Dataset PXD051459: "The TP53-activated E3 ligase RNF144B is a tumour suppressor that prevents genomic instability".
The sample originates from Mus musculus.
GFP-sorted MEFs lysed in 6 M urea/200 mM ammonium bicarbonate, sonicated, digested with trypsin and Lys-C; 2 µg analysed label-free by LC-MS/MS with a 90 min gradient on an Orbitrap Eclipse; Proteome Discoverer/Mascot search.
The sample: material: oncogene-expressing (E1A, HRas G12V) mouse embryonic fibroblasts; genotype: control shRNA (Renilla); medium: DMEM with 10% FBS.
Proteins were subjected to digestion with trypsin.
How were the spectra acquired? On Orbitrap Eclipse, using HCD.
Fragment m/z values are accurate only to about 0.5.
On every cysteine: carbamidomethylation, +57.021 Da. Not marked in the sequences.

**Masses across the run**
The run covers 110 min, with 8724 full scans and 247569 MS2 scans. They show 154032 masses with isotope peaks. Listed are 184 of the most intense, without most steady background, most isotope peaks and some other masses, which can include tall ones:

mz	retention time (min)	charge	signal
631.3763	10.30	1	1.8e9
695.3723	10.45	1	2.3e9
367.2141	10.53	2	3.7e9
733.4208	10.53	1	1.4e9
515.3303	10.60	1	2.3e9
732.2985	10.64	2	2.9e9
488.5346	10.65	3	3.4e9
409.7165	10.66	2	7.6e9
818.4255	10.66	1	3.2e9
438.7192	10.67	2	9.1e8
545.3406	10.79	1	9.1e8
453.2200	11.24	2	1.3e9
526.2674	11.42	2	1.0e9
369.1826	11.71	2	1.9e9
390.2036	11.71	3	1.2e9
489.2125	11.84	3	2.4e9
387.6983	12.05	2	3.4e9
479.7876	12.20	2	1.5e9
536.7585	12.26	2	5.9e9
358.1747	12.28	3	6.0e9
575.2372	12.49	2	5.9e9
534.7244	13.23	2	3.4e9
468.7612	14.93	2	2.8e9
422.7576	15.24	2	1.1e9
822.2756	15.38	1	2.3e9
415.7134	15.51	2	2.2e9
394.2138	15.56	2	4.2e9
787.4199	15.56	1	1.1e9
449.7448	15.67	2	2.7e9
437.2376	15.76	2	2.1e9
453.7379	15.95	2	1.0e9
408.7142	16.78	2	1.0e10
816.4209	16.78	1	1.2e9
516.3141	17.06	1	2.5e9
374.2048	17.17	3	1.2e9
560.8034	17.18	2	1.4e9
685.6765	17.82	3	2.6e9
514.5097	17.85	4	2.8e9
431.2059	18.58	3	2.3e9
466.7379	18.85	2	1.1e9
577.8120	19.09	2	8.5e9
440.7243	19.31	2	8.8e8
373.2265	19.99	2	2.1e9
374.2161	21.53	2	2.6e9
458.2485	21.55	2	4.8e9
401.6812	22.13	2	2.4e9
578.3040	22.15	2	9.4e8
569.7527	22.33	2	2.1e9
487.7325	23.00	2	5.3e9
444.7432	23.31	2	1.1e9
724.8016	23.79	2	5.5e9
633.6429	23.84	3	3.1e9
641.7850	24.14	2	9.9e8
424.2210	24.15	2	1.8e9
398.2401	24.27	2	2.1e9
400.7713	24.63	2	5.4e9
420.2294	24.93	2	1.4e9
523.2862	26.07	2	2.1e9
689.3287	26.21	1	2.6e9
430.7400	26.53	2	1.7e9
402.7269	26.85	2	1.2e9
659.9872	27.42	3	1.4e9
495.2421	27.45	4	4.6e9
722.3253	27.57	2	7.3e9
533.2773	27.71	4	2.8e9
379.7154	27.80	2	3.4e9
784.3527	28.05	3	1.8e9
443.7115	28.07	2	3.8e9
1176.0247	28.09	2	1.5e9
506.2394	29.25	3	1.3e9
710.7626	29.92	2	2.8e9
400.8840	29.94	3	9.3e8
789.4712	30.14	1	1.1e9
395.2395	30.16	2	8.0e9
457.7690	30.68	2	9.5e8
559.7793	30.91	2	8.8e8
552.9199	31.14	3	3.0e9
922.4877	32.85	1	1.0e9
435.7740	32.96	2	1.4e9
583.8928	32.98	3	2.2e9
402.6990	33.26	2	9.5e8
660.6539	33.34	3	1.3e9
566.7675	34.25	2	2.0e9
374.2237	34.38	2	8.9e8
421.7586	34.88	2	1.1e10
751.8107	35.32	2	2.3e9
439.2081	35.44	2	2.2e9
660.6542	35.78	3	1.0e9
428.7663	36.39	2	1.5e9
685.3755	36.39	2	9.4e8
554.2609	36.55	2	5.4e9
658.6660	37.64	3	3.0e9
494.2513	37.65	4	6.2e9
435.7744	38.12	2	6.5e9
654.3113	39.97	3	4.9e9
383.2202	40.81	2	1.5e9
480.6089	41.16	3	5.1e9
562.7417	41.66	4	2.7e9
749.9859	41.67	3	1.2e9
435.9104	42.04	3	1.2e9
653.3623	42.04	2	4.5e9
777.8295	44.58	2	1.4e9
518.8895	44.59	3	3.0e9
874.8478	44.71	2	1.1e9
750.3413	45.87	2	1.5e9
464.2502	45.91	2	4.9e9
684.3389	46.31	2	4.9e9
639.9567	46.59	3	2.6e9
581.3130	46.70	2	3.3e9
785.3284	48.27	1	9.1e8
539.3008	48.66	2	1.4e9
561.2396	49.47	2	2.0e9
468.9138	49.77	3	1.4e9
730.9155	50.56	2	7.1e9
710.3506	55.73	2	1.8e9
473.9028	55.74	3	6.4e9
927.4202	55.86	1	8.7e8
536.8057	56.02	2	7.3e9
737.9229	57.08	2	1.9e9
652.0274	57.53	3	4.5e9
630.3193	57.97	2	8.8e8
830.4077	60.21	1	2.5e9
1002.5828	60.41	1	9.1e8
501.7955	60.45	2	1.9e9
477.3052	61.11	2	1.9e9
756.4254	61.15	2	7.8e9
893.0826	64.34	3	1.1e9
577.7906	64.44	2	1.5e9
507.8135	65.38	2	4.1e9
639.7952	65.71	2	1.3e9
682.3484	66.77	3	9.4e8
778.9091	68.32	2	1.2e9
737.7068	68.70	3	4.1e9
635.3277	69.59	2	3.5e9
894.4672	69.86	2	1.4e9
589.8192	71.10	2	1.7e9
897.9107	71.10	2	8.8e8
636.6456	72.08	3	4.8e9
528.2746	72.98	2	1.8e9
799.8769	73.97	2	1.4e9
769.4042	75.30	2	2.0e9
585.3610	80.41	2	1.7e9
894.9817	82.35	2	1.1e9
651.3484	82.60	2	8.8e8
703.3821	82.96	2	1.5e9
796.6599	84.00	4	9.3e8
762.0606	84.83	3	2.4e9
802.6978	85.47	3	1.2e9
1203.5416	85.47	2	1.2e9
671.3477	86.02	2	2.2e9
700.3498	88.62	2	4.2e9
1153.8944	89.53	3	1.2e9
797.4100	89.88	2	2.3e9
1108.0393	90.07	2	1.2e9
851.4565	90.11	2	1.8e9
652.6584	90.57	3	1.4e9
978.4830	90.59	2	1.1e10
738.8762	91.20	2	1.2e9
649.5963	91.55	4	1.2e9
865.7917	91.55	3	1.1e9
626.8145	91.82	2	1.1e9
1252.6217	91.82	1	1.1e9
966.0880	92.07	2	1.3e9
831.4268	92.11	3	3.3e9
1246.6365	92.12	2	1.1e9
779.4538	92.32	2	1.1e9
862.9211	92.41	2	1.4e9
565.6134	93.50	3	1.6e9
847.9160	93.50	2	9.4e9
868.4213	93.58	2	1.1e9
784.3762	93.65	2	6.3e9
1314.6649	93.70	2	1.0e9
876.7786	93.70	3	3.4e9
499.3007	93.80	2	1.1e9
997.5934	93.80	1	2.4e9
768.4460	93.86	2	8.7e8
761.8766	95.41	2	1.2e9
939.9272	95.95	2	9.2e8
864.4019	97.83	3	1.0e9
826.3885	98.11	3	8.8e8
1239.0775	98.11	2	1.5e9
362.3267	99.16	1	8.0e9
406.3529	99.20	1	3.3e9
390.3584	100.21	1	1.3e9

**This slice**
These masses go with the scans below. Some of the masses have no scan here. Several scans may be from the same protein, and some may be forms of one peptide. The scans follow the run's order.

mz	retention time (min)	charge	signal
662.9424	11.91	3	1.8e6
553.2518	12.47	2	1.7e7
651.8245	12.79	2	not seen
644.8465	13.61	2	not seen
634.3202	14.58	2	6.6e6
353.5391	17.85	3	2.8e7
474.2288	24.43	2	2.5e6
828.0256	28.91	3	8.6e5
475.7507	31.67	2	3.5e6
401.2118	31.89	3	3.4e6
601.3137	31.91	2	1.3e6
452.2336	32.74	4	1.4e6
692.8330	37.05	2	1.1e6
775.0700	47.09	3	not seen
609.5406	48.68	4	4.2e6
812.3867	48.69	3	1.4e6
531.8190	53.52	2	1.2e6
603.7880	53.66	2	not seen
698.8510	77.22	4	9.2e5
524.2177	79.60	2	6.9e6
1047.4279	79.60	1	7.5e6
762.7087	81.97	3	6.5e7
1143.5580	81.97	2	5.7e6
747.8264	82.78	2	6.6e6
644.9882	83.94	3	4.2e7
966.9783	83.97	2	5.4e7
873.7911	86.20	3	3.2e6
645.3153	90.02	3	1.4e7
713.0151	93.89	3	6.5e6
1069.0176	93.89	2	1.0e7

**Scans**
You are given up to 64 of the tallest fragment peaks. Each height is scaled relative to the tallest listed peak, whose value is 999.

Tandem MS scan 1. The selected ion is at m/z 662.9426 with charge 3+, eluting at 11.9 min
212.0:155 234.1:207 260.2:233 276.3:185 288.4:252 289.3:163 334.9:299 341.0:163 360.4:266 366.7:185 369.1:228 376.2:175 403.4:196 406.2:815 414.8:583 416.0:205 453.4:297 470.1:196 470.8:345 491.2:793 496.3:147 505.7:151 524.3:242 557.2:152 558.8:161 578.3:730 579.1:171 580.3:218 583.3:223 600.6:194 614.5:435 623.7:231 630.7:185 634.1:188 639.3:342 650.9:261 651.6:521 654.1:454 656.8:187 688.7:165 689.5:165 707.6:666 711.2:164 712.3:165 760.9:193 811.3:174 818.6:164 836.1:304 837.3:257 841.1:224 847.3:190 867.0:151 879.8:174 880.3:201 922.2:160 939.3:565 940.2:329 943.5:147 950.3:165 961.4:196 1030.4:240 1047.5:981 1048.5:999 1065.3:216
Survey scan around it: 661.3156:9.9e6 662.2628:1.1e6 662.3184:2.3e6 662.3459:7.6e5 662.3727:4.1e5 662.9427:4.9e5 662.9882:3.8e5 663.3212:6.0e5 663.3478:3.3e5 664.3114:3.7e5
Top hit: VQHN(deam)GNCQPNEESPCSK via the M+1 peak (prob. 75%); or VQHNGN(deam)CQPNEESPCSK via the M+1 peak (prob. 10%)
Protein: Splicing regulatory glutamine/lysine-rich protein 1 (Srek1, Q8BZX4)
Annotated peaks, taking the likeliest candidate: 234.1 -> y2, 376.2 -> y3-H2O, 406.2 -> b7++, 470.1 -> b8++, 491.2 -> y4, 524.3 -> y9++, 578.3 -> y5, 579.1 -> y5 isotope, 656.8 -> parent-H2O+++, 707.6 -> y6, 811.3 -> b7 or y14++, 836.1 -> y7, 880.3 -> y15++, 939.3 -> b8, 940.2 -> b8 isotope, 950.3 -> y8, 1047.5 -> y9

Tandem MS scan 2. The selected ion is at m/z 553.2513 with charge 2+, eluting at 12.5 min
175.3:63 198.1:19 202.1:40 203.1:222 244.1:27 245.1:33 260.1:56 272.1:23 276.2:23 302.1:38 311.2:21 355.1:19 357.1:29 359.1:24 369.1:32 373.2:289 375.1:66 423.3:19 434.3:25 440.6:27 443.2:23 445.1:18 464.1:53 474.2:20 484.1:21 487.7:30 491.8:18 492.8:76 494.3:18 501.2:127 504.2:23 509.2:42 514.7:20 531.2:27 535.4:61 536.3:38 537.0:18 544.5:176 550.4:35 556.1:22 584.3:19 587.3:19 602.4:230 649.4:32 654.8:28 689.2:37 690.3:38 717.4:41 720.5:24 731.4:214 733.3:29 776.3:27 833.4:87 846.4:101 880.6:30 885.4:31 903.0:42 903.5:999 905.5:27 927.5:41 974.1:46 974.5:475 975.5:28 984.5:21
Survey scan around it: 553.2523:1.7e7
Top hit: MAGDETQPTR (prob. 99%)
Protein: Splicing regulatory glutamine/lysine-rich protein 1 (Srek1, Q8BZX4)
Annotated peaks: 203.1 -> b2, 260.1 -> b3, 276.2 -> y2, 357.1 -> b4-H2O, 373.2 -> y3, 375.1 -> b4, 501.2 -> y4, 504.2 -> b5, 544.5 -> parent-H2O++, 584.3 -> y5-H2O, 602.4 -> y5, 731.4 -> y6, 733.3 -> b7, 846.4 -> y7, 885.4 -> y8-H2O, 903.5 -> y8, 974.5 -> y9, 975.5 -> y9 isotope

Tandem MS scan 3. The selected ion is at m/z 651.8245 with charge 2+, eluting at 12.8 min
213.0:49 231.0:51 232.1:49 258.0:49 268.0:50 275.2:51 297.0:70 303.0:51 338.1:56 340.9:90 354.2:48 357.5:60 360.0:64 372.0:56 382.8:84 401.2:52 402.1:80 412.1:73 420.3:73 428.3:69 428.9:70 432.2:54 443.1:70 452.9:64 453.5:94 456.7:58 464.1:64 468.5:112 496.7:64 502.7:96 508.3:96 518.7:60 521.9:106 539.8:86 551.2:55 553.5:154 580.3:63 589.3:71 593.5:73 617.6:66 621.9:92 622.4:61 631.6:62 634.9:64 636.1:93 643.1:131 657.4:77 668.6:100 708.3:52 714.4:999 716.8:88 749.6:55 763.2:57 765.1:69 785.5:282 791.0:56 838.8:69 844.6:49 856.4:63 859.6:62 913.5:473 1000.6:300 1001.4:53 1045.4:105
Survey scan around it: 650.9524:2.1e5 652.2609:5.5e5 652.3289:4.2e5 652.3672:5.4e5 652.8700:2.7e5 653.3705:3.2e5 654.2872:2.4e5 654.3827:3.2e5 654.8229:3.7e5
Top hit: TGGSSGAAPTNVQR (prob. 99%)
Protein: Aminoacyl tRNA synthase complex-interacting multifunctional protein 2 (Aimp2, Q8R010)
Annotated peaks: 275.2 -> a4, 402.1 -> y3, 428.9 -> y8++, 589.3 -> b8, 643.1 -> parent-H2O++, 714.4 -> y6, 785.5 -> y7, 913.5 -> y9, 1000.6 -> y10, 1001.4 -> y10 isotope

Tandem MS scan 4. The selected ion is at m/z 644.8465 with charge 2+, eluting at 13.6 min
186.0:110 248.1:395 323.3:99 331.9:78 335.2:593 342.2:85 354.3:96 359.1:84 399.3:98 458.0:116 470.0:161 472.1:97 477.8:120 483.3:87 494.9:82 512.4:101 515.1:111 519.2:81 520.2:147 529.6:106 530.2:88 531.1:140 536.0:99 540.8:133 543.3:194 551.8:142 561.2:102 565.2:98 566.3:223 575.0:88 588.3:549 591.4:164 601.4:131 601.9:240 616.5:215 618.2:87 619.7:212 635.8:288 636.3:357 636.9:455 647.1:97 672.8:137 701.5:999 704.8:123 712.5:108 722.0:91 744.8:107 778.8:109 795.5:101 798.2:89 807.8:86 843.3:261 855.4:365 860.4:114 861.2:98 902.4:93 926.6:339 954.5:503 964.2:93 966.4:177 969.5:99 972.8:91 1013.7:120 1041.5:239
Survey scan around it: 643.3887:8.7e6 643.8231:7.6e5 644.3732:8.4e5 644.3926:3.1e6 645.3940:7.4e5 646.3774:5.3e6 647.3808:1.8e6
Top hit: RTIGSGEPGVSTK (prob. 99%)
Protein: RNA-binding protein 26 (Rbm26, Q6NZN0)
Annotated peaks: 248.1 -> y2, 335.2 -> y3, 354.3 -> b3-NH3, 588.3 -> y6, 636.3 -> parent-H2O++, 701.5 -> b7, 855.4 -> b9, 954.5 -> b10, 1041.5 -> b11

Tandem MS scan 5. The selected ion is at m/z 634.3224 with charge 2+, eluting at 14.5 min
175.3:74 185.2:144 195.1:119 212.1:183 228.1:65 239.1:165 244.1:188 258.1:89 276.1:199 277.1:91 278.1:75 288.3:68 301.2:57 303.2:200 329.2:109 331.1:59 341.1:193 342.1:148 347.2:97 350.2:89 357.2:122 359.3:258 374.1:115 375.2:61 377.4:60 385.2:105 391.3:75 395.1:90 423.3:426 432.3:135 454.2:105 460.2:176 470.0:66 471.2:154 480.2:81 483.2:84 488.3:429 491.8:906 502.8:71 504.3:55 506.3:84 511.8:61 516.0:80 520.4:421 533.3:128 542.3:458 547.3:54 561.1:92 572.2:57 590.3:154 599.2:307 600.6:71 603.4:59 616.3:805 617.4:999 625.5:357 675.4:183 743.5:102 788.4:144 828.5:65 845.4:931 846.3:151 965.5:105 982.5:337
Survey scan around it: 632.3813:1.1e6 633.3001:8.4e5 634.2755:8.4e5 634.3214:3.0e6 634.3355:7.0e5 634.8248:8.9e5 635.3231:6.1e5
Top hit: ALTHGLNEEQR (prob. 99%)
Protein: Importin-7 (Ipo7, Q9EPL8)
Annotated peaks: 175.3 -> y1, 185.2 -> b2, 303.2 -> y2, 423.3 -> b4, 432.3 -> y3, 480.2 -> b5, 491.8 -> y8++, 542.3 -> y9++, 547.3 -> b10++, 599.2 -> y10++, 625.5 -> parent-H2O++, 675.4 -> y5, 788.4 -> y6, 828.5 -> y7-NH3, 845.4 -> y7, 846.3 -> y7 isotope, 965.5 -> b9, 982.5 -> y8

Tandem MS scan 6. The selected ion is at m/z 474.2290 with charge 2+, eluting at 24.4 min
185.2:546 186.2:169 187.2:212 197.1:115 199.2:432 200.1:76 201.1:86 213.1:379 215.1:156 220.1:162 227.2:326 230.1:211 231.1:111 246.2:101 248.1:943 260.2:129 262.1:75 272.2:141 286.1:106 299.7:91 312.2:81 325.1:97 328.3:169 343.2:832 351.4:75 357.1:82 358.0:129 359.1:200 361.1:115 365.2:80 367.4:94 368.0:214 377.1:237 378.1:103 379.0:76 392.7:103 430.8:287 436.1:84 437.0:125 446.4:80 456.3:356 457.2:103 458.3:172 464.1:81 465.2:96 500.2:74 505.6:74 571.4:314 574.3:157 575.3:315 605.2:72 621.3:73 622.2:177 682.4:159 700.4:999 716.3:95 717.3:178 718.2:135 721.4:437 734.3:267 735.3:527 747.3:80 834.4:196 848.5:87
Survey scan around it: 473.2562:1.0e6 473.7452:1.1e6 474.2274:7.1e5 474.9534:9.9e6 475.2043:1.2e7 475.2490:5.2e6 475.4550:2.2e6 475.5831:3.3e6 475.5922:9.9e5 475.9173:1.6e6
Top hit: SCEIDPVK (prob. 99%)
Protein: Ras GTPase-activating protein 2 (Rasa2, P58069) (or a close relative)
Annotated peaks: 220.1 -> a2, 230.1 -> b2-H2O, 246.2 -> y2, 248.1 -> b2, 343.2 -> y3, 359.1 -> b3-H2O, 377.1 -> b3, 430.8 -> y7++, 458.3 -> y4, 465.2 -> parent-H2O++, 571.4 -> y5, 605.2 -> b5, 682.4 -> y6-H2O, 700.4 -> y6

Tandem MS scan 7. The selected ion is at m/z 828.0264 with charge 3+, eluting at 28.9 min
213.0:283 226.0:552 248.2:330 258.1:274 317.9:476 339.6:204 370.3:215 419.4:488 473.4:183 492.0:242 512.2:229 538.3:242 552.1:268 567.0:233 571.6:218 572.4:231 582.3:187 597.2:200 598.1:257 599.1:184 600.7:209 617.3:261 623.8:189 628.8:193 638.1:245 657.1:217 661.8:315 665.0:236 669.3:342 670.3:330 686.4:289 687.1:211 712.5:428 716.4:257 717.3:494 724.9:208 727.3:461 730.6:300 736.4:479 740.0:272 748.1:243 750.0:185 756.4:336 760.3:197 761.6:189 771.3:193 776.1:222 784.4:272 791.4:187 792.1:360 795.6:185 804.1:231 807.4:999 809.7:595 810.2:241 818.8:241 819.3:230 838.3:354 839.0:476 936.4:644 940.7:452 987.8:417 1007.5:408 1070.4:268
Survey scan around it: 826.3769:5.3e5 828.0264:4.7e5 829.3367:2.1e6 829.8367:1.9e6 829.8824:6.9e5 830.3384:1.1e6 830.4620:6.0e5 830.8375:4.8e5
Top hit: SCTQSATAPQQEADAEASTETGNK (prob. 90%)
Protein: Protein kinase C binding protein 1 (Zmynd8, Q80Y82)
Annotated peaks: 248.2 -> b2, 419.4 -> y4, 597.2 -> y12++, 617.3 -> b6-H2O, 661.8 -> y13++, 736.4 -> y7, 807.4 -> y8 or b8, 838.3 -> y16++ or b16++, 936.4 -> y9, 1007.5 -> y10

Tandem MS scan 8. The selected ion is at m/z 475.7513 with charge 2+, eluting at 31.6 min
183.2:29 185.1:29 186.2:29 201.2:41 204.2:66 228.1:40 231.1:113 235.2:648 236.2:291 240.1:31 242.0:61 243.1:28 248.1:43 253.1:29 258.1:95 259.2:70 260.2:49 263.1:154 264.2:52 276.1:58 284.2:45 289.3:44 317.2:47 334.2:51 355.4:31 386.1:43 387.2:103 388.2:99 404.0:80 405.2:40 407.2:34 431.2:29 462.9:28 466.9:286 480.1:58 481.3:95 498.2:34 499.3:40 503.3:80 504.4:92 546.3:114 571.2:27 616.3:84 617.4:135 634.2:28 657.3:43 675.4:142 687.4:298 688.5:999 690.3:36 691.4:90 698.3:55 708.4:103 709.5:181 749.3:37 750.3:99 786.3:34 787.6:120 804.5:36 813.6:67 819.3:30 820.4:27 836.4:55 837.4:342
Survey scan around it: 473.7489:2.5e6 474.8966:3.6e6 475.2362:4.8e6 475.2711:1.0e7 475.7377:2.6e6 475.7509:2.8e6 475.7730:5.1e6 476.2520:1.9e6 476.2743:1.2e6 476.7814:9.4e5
Top hit: YVAAVNGEK (prob. 99%)
Protein: Neurite extension and migration factor (Nexmif, Q5DTT1)
Annotated peaks: 235.2 -> a2, 258.1 -> y2-H2O, 263.1 -> b2, 334.2 -> b3, 387.2 -> b4-H2O, 466.9 -> parent-H2O++, 504.4 -> b5, 546.3 -> y5, 617.4 -> y6, 657.3 -> b7-H2O, 675.4 -> b7, 688.5 -> y7, 787.6 -> y8, 804.5 -> b8

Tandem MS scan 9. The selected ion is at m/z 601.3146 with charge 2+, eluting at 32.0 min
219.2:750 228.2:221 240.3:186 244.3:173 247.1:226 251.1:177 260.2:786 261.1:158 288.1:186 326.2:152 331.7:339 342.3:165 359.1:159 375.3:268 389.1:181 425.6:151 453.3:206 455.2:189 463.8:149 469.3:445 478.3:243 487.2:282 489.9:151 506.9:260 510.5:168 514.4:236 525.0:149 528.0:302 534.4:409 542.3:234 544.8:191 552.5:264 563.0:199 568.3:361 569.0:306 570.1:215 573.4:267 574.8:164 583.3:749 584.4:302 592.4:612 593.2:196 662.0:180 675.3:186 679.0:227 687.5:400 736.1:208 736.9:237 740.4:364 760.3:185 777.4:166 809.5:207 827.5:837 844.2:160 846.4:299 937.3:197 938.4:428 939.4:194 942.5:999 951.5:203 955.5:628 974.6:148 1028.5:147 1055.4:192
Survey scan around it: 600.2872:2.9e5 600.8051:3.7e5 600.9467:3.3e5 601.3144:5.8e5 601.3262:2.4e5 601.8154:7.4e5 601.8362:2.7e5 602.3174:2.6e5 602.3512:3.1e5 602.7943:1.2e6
Top hit: FVQSHLDDLK (prob. 99%)
Protein: RRP12-like protein (Rrp12, Q6P5B0)
Annotated peaks: 219.2 -> a2, 247.1 -> b2, 260.2 -> y2, 375.3 -> b3 or y3, 478.3 -> y8++, 528.0 -> y9++, 592.4 -> parent-H2O++, 740.4 -> y6, 809.5 -> b7-H2O or y7-H2O, 827.5 -> y7, 942.5 -> b8, 955.5 -> y8, 1055.4 -> b9

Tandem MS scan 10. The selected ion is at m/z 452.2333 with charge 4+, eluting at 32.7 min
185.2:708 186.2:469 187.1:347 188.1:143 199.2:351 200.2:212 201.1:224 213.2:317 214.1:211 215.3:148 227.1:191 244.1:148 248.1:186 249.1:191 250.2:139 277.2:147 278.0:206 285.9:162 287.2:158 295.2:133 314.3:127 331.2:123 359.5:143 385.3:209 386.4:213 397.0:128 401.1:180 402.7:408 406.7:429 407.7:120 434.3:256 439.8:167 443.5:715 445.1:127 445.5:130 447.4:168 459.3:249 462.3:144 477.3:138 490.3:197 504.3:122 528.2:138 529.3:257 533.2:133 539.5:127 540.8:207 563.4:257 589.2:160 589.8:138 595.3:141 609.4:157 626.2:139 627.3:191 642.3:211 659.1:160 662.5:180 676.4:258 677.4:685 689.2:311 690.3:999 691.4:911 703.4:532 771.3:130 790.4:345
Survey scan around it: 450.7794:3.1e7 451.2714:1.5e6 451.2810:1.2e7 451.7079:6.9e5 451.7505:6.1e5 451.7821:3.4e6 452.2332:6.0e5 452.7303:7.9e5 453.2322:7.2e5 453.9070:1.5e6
Top hit: HQHICQLYHVLETK (prob. 99%)
Protein: Maternal embryonic leucine zipper kinase (Melk, Q61846)
Annotated peaks: 248.1 -> y2, 249.1 -> b2-NH3, 402.7 -> b6++, 406.7 -> b9+++, 445.5 -> y7++, 459.3 -> b7++, 490.3 -> y4, 540.8 -> b8++, 589.2 -> y5, 609.4 -> b9++, 659.1 -> b10++, 676.4 -> b5

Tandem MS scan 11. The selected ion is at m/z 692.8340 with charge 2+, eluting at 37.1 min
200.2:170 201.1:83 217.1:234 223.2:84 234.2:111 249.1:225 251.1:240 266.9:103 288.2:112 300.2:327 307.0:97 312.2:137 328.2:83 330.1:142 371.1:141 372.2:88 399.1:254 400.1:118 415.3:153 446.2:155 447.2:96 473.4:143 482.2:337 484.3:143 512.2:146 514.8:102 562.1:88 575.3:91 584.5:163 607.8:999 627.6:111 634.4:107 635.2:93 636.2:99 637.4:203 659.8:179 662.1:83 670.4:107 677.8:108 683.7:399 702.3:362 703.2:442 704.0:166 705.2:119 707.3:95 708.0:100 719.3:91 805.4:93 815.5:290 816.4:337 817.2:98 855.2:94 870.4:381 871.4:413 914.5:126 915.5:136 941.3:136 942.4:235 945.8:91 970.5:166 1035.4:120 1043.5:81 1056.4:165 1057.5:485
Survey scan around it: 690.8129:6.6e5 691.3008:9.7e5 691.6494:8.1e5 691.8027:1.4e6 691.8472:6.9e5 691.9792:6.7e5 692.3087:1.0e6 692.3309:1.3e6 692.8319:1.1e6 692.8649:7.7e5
Top hit: AGAQSVYACELSK via the M+1 peak (prob. 99%)
Protein: Protein arginine N-methyltransferase 9 (Prmt9, Q3U3W5)
Annotated peaks: 200.2 -> b3, 234.2 -> y2, 300.2 -> a4, 328.2 -> b4, 415.3 -> b5, 636.2 -> y5, 683.7 -> parent-H2O++, 707.3 -> y6, 870.4 -> y7, 1056.4 -> y9

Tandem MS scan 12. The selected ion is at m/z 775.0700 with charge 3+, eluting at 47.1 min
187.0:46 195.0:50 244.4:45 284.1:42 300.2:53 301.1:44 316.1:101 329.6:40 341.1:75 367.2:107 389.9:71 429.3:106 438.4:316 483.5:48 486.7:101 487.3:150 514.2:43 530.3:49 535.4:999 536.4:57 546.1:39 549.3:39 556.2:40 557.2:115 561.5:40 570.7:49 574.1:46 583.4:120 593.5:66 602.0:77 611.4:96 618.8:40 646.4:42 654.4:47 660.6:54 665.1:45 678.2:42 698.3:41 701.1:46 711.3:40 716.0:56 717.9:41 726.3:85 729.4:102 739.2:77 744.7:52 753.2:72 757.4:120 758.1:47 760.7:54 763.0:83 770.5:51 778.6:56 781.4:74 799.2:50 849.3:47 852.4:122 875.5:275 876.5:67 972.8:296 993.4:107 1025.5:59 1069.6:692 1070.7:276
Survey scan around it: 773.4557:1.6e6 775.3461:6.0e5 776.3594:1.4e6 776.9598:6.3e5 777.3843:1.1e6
Top hit: GPVAGTGASTPEGTAPPPPTAPAPPK (prob. 90%)
Protein: Nonsense-mediated mRNA decay factor SMG9 (Smg9, Q9DB90)
Annotated peaks: 438.4 -> y9++, 487.3 -> y10++, 535.4 -> y11++, 583.4 -> a8 or b14-H2O++, 611.4 -> b8, 698.3 -> b9, 763.0 -> y16++, 778.6 -> y8, 781.4 -> b10-H2O, 875.5 -> y9, 876.5 -> y9 isotope, 1025.5 -> b12, 1069.6 -> y11, 1070.7 -> y11 isotope

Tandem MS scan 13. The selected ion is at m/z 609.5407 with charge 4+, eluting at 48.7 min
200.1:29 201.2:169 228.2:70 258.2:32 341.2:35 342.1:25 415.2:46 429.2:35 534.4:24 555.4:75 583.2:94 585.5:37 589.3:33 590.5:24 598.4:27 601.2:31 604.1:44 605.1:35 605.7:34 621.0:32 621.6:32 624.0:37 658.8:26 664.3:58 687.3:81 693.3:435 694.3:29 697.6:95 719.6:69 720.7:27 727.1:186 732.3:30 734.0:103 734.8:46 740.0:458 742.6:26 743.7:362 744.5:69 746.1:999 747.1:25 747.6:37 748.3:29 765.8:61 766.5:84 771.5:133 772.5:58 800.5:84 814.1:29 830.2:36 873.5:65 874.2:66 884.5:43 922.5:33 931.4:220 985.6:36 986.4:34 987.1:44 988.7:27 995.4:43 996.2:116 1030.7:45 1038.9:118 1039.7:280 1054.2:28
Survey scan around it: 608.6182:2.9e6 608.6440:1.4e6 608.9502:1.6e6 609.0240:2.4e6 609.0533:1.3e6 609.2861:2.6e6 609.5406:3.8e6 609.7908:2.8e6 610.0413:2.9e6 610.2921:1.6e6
Top hit: SLGTSEDSQHFTCTIWRPQGK (prob. 99%)
Protein: Myeloid-derived growth factor (Mydgf, Q9CPT4)
Annotated peaks: 201.2 -> b2, 258.2 -> b3, 341.2 -> b4-H2O, 429.2 -> y4, 624.0 -> y10++, 687.3 -> y17-H2O+++ or y17-NH3+++, 693.3 -> y17+++, 697.6 -> y11++, 727.1 -> y18+++, 740.0 -> y19-H2O+++ or y19-NH3+++, 746.1 -> y19+++, 771.5 -> y6, 772.5 -> y6 isotope, 873.5 -> y14++, 884.5 -> y7, 931.4 -> y15++, 985.6 -> y8, 1038.9 -> y17++

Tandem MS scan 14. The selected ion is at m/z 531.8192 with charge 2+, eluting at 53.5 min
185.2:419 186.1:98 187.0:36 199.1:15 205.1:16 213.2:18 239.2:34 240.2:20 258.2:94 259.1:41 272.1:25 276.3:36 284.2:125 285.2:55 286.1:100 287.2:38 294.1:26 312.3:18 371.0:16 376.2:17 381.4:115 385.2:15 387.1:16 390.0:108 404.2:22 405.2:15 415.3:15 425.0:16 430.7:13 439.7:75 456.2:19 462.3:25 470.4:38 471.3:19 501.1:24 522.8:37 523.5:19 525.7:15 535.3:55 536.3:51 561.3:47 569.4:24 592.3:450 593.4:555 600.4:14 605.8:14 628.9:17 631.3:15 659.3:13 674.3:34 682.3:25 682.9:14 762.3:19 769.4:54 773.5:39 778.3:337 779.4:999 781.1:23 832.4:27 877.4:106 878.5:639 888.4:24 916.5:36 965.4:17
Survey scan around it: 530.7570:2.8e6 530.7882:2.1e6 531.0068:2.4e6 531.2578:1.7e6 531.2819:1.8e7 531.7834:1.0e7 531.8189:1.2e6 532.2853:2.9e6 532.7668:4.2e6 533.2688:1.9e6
Top hit: ALVPLVADHK (prob. 99%)
Protein: Hepatocyte growth factor activator serine protease (Hgfac, Q9R098)
Annotated peaks: 185.2 -> b2, 284.2 -> y2 or b3, 381.4 -> y7-H2O++ or b4, 390.0 -> y7++, 439.7 -> y8++, 470.4 -> y4, 522.8 -> parent-H2O++, 569.4 -> y5, 593.4 -> b6, 682.3 -> y6, 779.4 -> y7, 878.5 -> y8, 916.5 -> b9

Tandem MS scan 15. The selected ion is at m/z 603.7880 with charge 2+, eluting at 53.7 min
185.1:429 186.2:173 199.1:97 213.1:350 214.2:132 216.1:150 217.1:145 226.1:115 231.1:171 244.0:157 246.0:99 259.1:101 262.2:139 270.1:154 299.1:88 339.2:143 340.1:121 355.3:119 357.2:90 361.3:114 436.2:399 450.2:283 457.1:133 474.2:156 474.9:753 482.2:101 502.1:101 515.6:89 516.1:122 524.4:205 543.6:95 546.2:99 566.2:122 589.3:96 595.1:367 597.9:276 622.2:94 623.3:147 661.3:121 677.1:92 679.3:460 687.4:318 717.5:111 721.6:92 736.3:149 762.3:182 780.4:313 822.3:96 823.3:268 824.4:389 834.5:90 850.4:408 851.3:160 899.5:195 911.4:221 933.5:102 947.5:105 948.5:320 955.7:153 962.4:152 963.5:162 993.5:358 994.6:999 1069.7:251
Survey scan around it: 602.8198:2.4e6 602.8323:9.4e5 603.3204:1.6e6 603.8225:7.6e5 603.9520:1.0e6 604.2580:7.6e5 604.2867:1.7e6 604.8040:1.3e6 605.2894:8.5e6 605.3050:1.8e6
Top hit: ENLYYYVDK (prob. 99%)
Protein: Ras GTPase-activating protein 2 (Rasa2, P58069)
Annotated peaks: 216.1 -> a2, 226.1 -> b2-H2O, 244.0 -> b2, 262.2 -> y2, 339.2 -> b3-H2O, 357.2 -> b3, 361.3 -> y3, 524.4 -> y4, 595.1 -> parent-H2O++, 687.4 -> y5, 850.4 -> y6, 851.3 -> y6 isotope, 963.5 -> y7

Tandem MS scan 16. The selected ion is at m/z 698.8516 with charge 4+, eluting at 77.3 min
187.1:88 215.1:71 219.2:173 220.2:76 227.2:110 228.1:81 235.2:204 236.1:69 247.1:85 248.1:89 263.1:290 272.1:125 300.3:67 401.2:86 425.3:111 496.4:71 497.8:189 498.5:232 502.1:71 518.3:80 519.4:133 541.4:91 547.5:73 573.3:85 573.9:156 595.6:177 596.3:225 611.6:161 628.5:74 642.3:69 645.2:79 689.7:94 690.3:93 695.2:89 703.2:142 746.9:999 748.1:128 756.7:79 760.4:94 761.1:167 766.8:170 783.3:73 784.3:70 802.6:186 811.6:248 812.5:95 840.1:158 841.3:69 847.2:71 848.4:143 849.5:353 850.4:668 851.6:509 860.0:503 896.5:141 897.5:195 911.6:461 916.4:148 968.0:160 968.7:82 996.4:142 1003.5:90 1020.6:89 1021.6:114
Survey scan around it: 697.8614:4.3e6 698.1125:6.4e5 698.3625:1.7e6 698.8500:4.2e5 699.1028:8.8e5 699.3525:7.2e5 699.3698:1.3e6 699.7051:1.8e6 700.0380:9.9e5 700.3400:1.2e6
Top hit: GLTMGGLEVISITDNTPVPHN(deam)GCRPR (prob. 95%)
Protein: Small ribosomal subunit protein uS11m (Mrps11, Q9DCA2)
Annotated peaks: 272.1 -> y2 or b3, 497.8 -> y8++, 541.4 -> y14+++, 547.5 -> y9++, 645.2 -> y5, 760.4 -> y6, 761.1 -> y13++, 811.6 -> y14++, 850.4 -> b17++, 897.5 -> y7, 911.6 -> y16++, 968.0 -> y17++

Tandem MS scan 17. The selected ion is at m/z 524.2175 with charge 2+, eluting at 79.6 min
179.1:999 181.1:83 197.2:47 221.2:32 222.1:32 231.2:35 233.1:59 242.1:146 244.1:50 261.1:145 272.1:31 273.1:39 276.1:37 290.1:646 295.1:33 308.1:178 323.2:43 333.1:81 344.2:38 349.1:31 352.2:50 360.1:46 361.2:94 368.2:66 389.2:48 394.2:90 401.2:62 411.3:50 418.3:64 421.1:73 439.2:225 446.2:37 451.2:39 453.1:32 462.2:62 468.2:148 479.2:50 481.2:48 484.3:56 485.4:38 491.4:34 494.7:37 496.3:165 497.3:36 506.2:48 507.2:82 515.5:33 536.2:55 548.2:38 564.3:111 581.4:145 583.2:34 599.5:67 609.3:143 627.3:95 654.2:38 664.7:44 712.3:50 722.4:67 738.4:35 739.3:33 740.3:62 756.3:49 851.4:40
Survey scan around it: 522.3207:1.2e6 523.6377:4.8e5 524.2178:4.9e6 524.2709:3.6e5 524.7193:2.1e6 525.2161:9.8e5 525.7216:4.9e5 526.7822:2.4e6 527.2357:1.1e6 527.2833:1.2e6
Top hit: IGAFGYMEC (prob. 99%)
Protein: Transforming protein RhoA (Rhoa, Q9QUI0)
Annotated peaks: 179.1 -> y1, 242.1 -> b3, 290.1 -> y2-H2O, 308.1 -> y2, 361.2 -> a4, 389.2 -> b4, 421.1 -> y3-H2O, 439.2 -> y3, 446.2 -> b5, 609.3 -> b6, 712.3 -> a7, 740.3 -> b7, 851.4 -> b8-H2O

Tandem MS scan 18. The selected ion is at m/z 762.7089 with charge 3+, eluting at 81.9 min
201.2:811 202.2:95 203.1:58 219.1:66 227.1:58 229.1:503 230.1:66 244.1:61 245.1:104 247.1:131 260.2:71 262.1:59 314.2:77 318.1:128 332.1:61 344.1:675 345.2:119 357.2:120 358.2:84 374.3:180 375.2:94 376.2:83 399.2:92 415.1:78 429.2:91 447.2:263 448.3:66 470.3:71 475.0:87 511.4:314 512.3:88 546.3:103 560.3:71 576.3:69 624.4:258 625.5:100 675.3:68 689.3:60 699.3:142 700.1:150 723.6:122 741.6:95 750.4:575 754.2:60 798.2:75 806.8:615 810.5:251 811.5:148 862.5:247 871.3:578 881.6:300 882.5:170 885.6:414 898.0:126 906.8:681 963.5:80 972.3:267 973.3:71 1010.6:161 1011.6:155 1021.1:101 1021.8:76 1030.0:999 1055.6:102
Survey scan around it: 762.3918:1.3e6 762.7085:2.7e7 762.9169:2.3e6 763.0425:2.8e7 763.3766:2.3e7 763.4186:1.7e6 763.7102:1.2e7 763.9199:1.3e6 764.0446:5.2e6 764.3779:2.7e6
Top hit: VEDMAELTCLNEASVLHNLK (prob. 99%)
Protein: Myosin-9 (Myh9, Q8VDD5) (or a close relative)
Annotated peaks: 201.2 -> a2, 229.1 -> b2, 260.2 -> y2, 344.1 -> b3, 357.2 -> y3-NH3, 374.3 -> y3, 447.2 -> a4, 511.4 -> y4, 512.3 -> y4 isotope, 546.3 -> b5, 624.4 -> y5, 625.5 -> y5 isotope, 675.3 -> b6, 699.3 -> y12++, 723.6 -> y6, 750.4 -> y13++, 806.8 -> y14++, 810.5 -> y7, 811.5 -> y7 isotope, 871.3 -> y15++ or b8-H2O, 881.6 -> y8, 882.5 -> y8 isotope, 906.8 -> y16++, 972.3 -> y17++, 1010.6 -> y9, 1030.0 -> y18++

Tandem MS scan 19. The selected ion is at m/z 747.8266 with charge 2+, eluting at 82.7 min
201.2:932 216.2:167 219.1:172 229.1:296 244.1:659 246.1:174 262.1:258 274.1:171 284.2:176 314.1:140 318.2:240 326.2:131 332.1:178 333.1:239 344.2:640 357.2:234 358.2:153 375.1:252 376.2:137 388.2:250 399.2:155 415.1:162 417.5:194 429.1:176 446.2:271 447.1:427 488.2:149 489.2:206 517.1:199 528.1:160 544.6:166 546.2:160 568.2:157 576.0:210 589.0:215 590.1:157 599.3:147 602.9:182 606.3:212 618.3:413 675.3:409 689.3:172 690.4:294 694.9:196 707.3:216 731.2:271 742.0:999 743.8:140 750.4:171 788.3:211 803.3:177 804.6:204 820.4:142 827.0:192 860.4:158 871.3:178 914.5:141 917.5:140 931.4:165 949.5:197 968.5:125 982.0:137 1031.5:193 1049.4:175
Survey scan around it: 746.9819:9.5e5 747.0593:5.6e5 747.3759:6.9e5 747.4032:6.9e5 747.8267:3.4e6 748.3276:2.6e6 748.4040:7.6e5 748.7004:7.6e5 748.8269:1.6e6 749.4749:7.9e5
Relative to scan 18, this peptide measures about 791.47 Da lighter. Shared peaks include that scan's b2, b3, b5 and b6. Moved by the same mass: that scan's y9 to 219.1 (y2 here).
Top hit: VEDMAELTCLNEA (prob. 99%)
Protein: Myosin-9 (Myh9, Q8VDD5) (or a close relative)
Annotated peaks: 201.2 -> a2, 219.1 -> y2, 229.1 -> b2, 326.2 -> b3-H2O, 333.1 -> y3, 344.2 -> b3, 446.2 -> y4, 447.1 -> a4, 528.1 -> b5-H2O, 546.2 -> b5, 606.3 -> y5, 675.3 -> b6, 689.3 -> y6-H2O, 707.3 -> y6, 788.3 -> b7, 820.4 -> y7, 871.3 -> b8-H2O, 931.4 -> y8-H2O, 949.5 -> y8, 1031.5 -> b9-H2O, 1049.4 -> b9

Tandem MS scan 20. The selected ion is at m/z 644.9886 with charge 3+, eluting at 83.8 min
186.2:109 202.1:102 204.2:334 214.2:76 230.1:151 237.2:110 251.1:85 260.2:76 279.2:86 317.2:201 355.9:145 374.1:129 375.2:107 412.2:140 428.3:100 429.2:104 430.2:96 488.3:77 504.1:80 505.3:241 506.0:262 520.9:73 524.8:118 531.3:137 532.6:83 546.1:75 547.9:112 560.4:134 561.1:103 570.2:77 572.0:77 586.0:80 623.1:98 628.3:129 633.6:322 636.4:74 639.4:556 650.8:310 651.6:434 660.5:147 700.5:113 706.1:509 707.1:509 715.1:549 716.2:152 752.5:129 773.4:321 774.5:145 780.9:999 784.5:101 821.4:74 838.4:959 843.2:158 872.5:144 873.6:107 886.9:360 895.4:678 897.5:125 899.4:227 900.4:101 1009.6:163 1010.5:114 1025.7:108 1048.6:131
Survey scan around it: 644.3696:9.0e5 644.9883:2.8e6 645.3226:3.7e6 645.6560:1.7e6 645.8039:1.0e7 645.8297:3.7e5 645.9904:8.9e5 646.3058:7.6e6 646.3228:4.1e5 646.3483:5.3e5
Top hit: GSNDMQYQHVIETLIGK (prob. 99%)
Protein: T-complex protein 1 subunit epsilon (Cct5, P80316)
Annotated peaks: 186.2 -> y2-H2O, 204.2 -> y2, 317.2 -> y3, 374.1 -> b4, 488.3 -> b5-NH3, 505.3 -> b5 or y9++, 520.9 -> y13+++, 531.3 -> y5 or b9++, 572.0 -> b10-H2O++, 628.3 -> b11-H2O++, 639.4 -> parent-H2O+++, 650.8 -> y11++, 660.5 -> y6, 715.1 -> y12++, 752.5 -> b13++, 773.4 -> y7, 774.5 -> y7 isotope, 780.9 -> y13++, 838.4 -> y14++, 872.5 -> y8, 895.4 -> y15++, 1009.6 -> y9, 1010.5 -> y9 isotope

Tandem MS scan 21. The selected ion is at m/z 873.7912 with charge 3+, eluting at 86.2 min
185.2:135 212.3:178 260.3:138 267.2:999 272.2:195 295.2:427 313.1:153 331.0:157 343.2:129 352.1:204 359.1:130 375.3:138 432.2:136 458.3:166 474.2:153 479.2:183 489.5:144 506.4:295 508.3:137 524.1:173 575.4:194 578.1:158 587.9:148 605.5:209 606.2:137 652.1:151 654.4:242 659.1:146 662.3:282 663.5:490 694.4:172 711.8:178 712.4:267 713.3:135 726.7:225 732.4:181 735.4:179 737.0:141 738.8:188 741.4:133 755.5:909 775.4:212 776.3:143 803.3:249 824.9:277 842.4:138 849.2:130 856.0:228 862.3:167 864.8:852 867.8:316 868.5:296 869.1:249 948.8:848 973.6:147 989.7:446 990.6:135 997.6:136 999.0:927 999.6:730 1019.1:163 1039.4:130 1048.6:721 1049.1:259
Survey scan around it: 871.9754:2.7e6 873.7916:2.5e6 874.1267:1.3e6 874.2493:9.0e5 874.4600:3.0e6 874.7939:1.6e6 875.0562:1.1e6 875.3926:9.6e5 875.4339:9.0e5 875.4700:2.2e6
Top hit: FFGTAVTCLLSPHSQVAAAATQTLK (prob. 99%)
Protein: RRP12-like protein (Rrp12, Q6P5B0)
Annotated peaks: 260.3 -> y2, 267.2 -> a2, 295.2 -> b2, 343.2 -> y3-H2O, 352.1 -> b3, 524.1 -> b5, 663.5 -> y13++, 711.8 -> y14++, 732.4 -> y7, 755.5 -> y15++, 803.3 -> y8, 867.8 -> parent-H2O+++, 868.5 -> y17++, 948.8 -> y18++, 973.6 -> y10, 999.0 -> y19++, 1048.6 -> y20++

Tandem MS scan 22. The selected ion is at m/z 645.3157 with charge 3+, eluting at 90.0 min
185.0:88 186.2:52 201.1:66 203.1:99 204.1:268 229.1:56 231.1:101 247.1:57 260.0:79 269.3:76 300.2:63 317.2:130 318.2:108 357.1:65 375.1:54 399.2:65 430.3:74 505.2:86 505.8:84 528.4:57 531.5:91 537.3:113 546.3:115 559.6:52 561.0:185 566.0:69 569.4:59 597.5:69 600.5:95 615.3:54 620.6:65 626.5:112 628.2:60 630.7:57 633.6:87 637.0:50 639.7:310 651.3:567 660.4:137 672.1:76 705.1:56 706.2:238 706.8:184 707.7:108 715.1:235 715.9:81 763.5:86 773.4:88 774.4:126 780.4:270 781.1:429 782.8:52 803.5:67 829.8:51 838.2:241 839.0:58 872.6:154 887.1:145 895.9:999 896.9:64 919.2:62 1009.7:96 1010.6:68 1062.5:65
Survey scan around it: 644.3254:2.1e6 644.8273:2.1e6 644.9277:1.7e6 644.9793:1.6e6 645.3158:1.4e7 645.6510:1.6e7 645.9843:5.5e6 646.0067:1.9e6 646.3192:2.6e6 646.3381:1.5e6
Compared with scan 20, the neutral mass is about 0.98 Da heavier. The peaks in common include scan 20's y6, y7, y8, y9, y11++, y12++, y13++ and y14++.
Top hit: GSN(deam)DMQYQHVIETLIGK (prob. 90%)
Protein: T-complex protein 1 subunit epsilon (Cct5, P80316)
Annotated peaks: 204.1 -> y2, 260.0 -> b3, 300.2 -> y3-NH3, 317.2 -> y3, 357.1 -> b4-H2O, 375.1 -> b4, 430.3 -> y4, 505.2 -> y9++, 531.5 -> y5 or b9++, 569.4 -> y10++, 626.5 -> y16+++, 639.7 -> parent-H2O+++, 651.3 -> y11++, 660.4 -> y6, 715.1 -> y12++, 773.4 -> y7, 780.4 -> y13++, 838.2 -> y14++, 872.6 -> y8, 895.9 -> y15++, 1009.7 -> y9, 1010.6 -> y9 isotope, 1062.5 -> b9

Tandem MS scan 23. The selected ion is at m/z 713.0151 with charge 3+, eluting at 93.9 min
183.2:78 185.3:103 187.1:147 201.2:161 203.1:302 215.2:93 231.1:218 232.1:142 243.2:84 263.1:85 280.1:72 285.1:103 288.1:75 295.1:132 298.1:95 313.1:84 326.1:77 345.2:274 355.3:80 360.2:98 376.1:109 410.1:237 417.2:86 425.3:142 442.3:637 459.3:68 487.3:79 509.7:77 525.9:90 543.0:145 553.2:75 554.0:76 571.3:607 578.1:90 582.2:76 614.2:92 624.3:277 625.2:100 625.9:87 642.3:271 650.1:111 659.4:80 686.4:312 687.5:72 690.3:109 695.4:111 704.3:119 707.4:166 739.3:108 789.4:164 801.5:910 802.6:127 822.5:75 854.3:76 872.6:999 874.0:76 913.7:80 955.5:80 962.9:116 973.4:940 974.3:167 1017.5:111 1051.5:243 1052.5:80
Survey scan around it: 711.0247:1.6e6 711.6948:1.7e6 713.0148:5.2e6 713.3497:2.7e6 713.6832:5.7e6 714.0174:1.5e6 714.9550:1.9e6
Top hit: MVNPTVFFDITADDEPLGR (prob. 99%)
Protein: Peptidyl-prolyl cis-trans isomerase A (Ppia, P17742)
Annotated peaks: 203.1 -> a2, 215.2 -> y2-NH3, 231.1 -> b2, 232.1 -> y2, 345.2 -> b3 or y3, 425.3 -> y4-NH3 or b4-NH3, 442.3 -> y4 or b4, 487.3 -> y9++, 571.3 -> y5, 624.3 -> b6-H2O or b11-H2O++, 642.3 -> b6, 686.4 -> y6, 687.5 -> y6 isotope, 707.4 -> parent-H2O+++, 789.4 -> b7, 801.5 -> y7, 802.6 -> y7 isotope, 854.3 -> y8-H2O, 872.6 -> y8, 973.4 -> y9, 974.3 -> y9 isotope, 1051.5 -> b9, 1052.5 -> b9 isotope

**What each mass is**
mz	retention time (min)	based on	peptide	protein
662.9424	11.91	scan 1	VQHN(deam)GNCQPNEESPCSK via the M+1 peak (uncertain)	Srek1
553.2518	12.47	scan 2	MAGDETQPTR	Srek1
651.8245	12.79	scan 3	TGGSSGAAPTNVQR	Aimp2
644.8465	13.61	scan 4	RTIGSGEPGVSTK	Rbm26
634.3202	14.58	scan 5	ALTHGLNEEQR	Ipo7
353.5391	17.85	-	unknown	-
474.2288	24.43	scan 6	SCEIDPVK	Rasa2 (or a close relative)
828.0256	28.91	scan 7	SCTQSATAPQQEADAEASTETGNK	Zmynd8
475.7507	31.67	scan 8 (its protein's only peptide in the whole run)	YVAAVNGEK	Nexmif (rests on one peptide)
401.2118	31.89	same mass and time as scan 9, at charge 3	FVQSHLDDLK	Rrp12
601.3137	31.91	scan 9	FVQSHLDDLK	Rrp12
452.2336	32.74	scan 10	HQHICQLYHVLETK	Melk
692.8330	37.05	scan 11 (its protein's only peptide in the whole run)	AGAQSVYACELSK via the M+1 peak	Prmt9 (rests on one peptide)
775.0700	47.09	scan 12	GPVAGTGASTPEGTAPPPPTAPAPPK	Smg9
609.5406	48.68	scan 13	SLGTSEDSQHFTCTIWRPQGK	Mydgf
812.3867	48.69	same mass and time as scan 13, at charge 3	SLGTSEDSQHFTCTIWRPQGK	Mydgf
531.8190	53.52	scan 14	ALVPLVADHK	Hgfac
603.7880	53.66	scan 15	ENLYYYVDK	Rasa2
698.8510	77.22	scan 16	GLTMGGLEVISITDNTPVPHN(deam)GCRPR	Mrps11
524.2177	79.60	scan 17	IGAFGYMEC	Rhoa
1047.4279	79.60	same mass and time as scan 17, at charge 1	IGAFGYMEC	Rhoa
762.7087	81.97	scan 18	VEDMAELTCLNEASVLHNLK	Myh9 (or a close relative)
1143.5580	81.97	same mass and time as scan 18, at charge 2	VEDMAELTCLNEASVLHNLK	Myh9 (or a close relative)
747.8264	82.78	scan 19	VEDMAELTCLNEA	Myh9 (or a close relative)
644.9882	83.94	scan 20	GSNDMQYQHVIETLIGK	Cct5
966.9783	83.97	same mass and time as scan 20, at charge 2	GSNDMQYQHVIETLIGK	Cct5
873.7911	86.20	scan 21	FFGTAVTCLLSPHSQVAAAATQTLK	Rrp12
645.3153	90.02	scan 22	GSN(deam)DMQYQHVIETLIGK	Cct5
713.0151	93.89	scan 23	MVNPTVFFDITADDEPLGR	Ppia
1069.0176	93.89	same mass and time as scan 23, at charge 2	MVNPTVFFDITADDEPLGR	Ppia

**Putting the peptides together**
- Scans 1 and 2: 2 peptides of Splicing regulatory glutamine/lysine-rich protein 1 (Srek1, Q8BZX4). These scans cover residues 101-110 and 474-490 of its 494 residues.
- Scans 6 and 15: 2 peptides of Ras GTPase-activating protein 2 (Rasa2, P58069). These scans cover residues 434-441 and 453-461 of its 847 residues. 1 of the peptides could also come from a close relative.
- Scans 9 and 21: 2 peptides of RRP12-like protein (Rrp12, Q6P5B0). These scans cover residues 417-441 and 810-819 of its 1295 residues.
- Scans 18 and 19: 2 peptides of Myosin-9 (Myh9, Q8VDD5). These scans cover residues 83-102 of its 1960 residues. Each could also come from a close relative.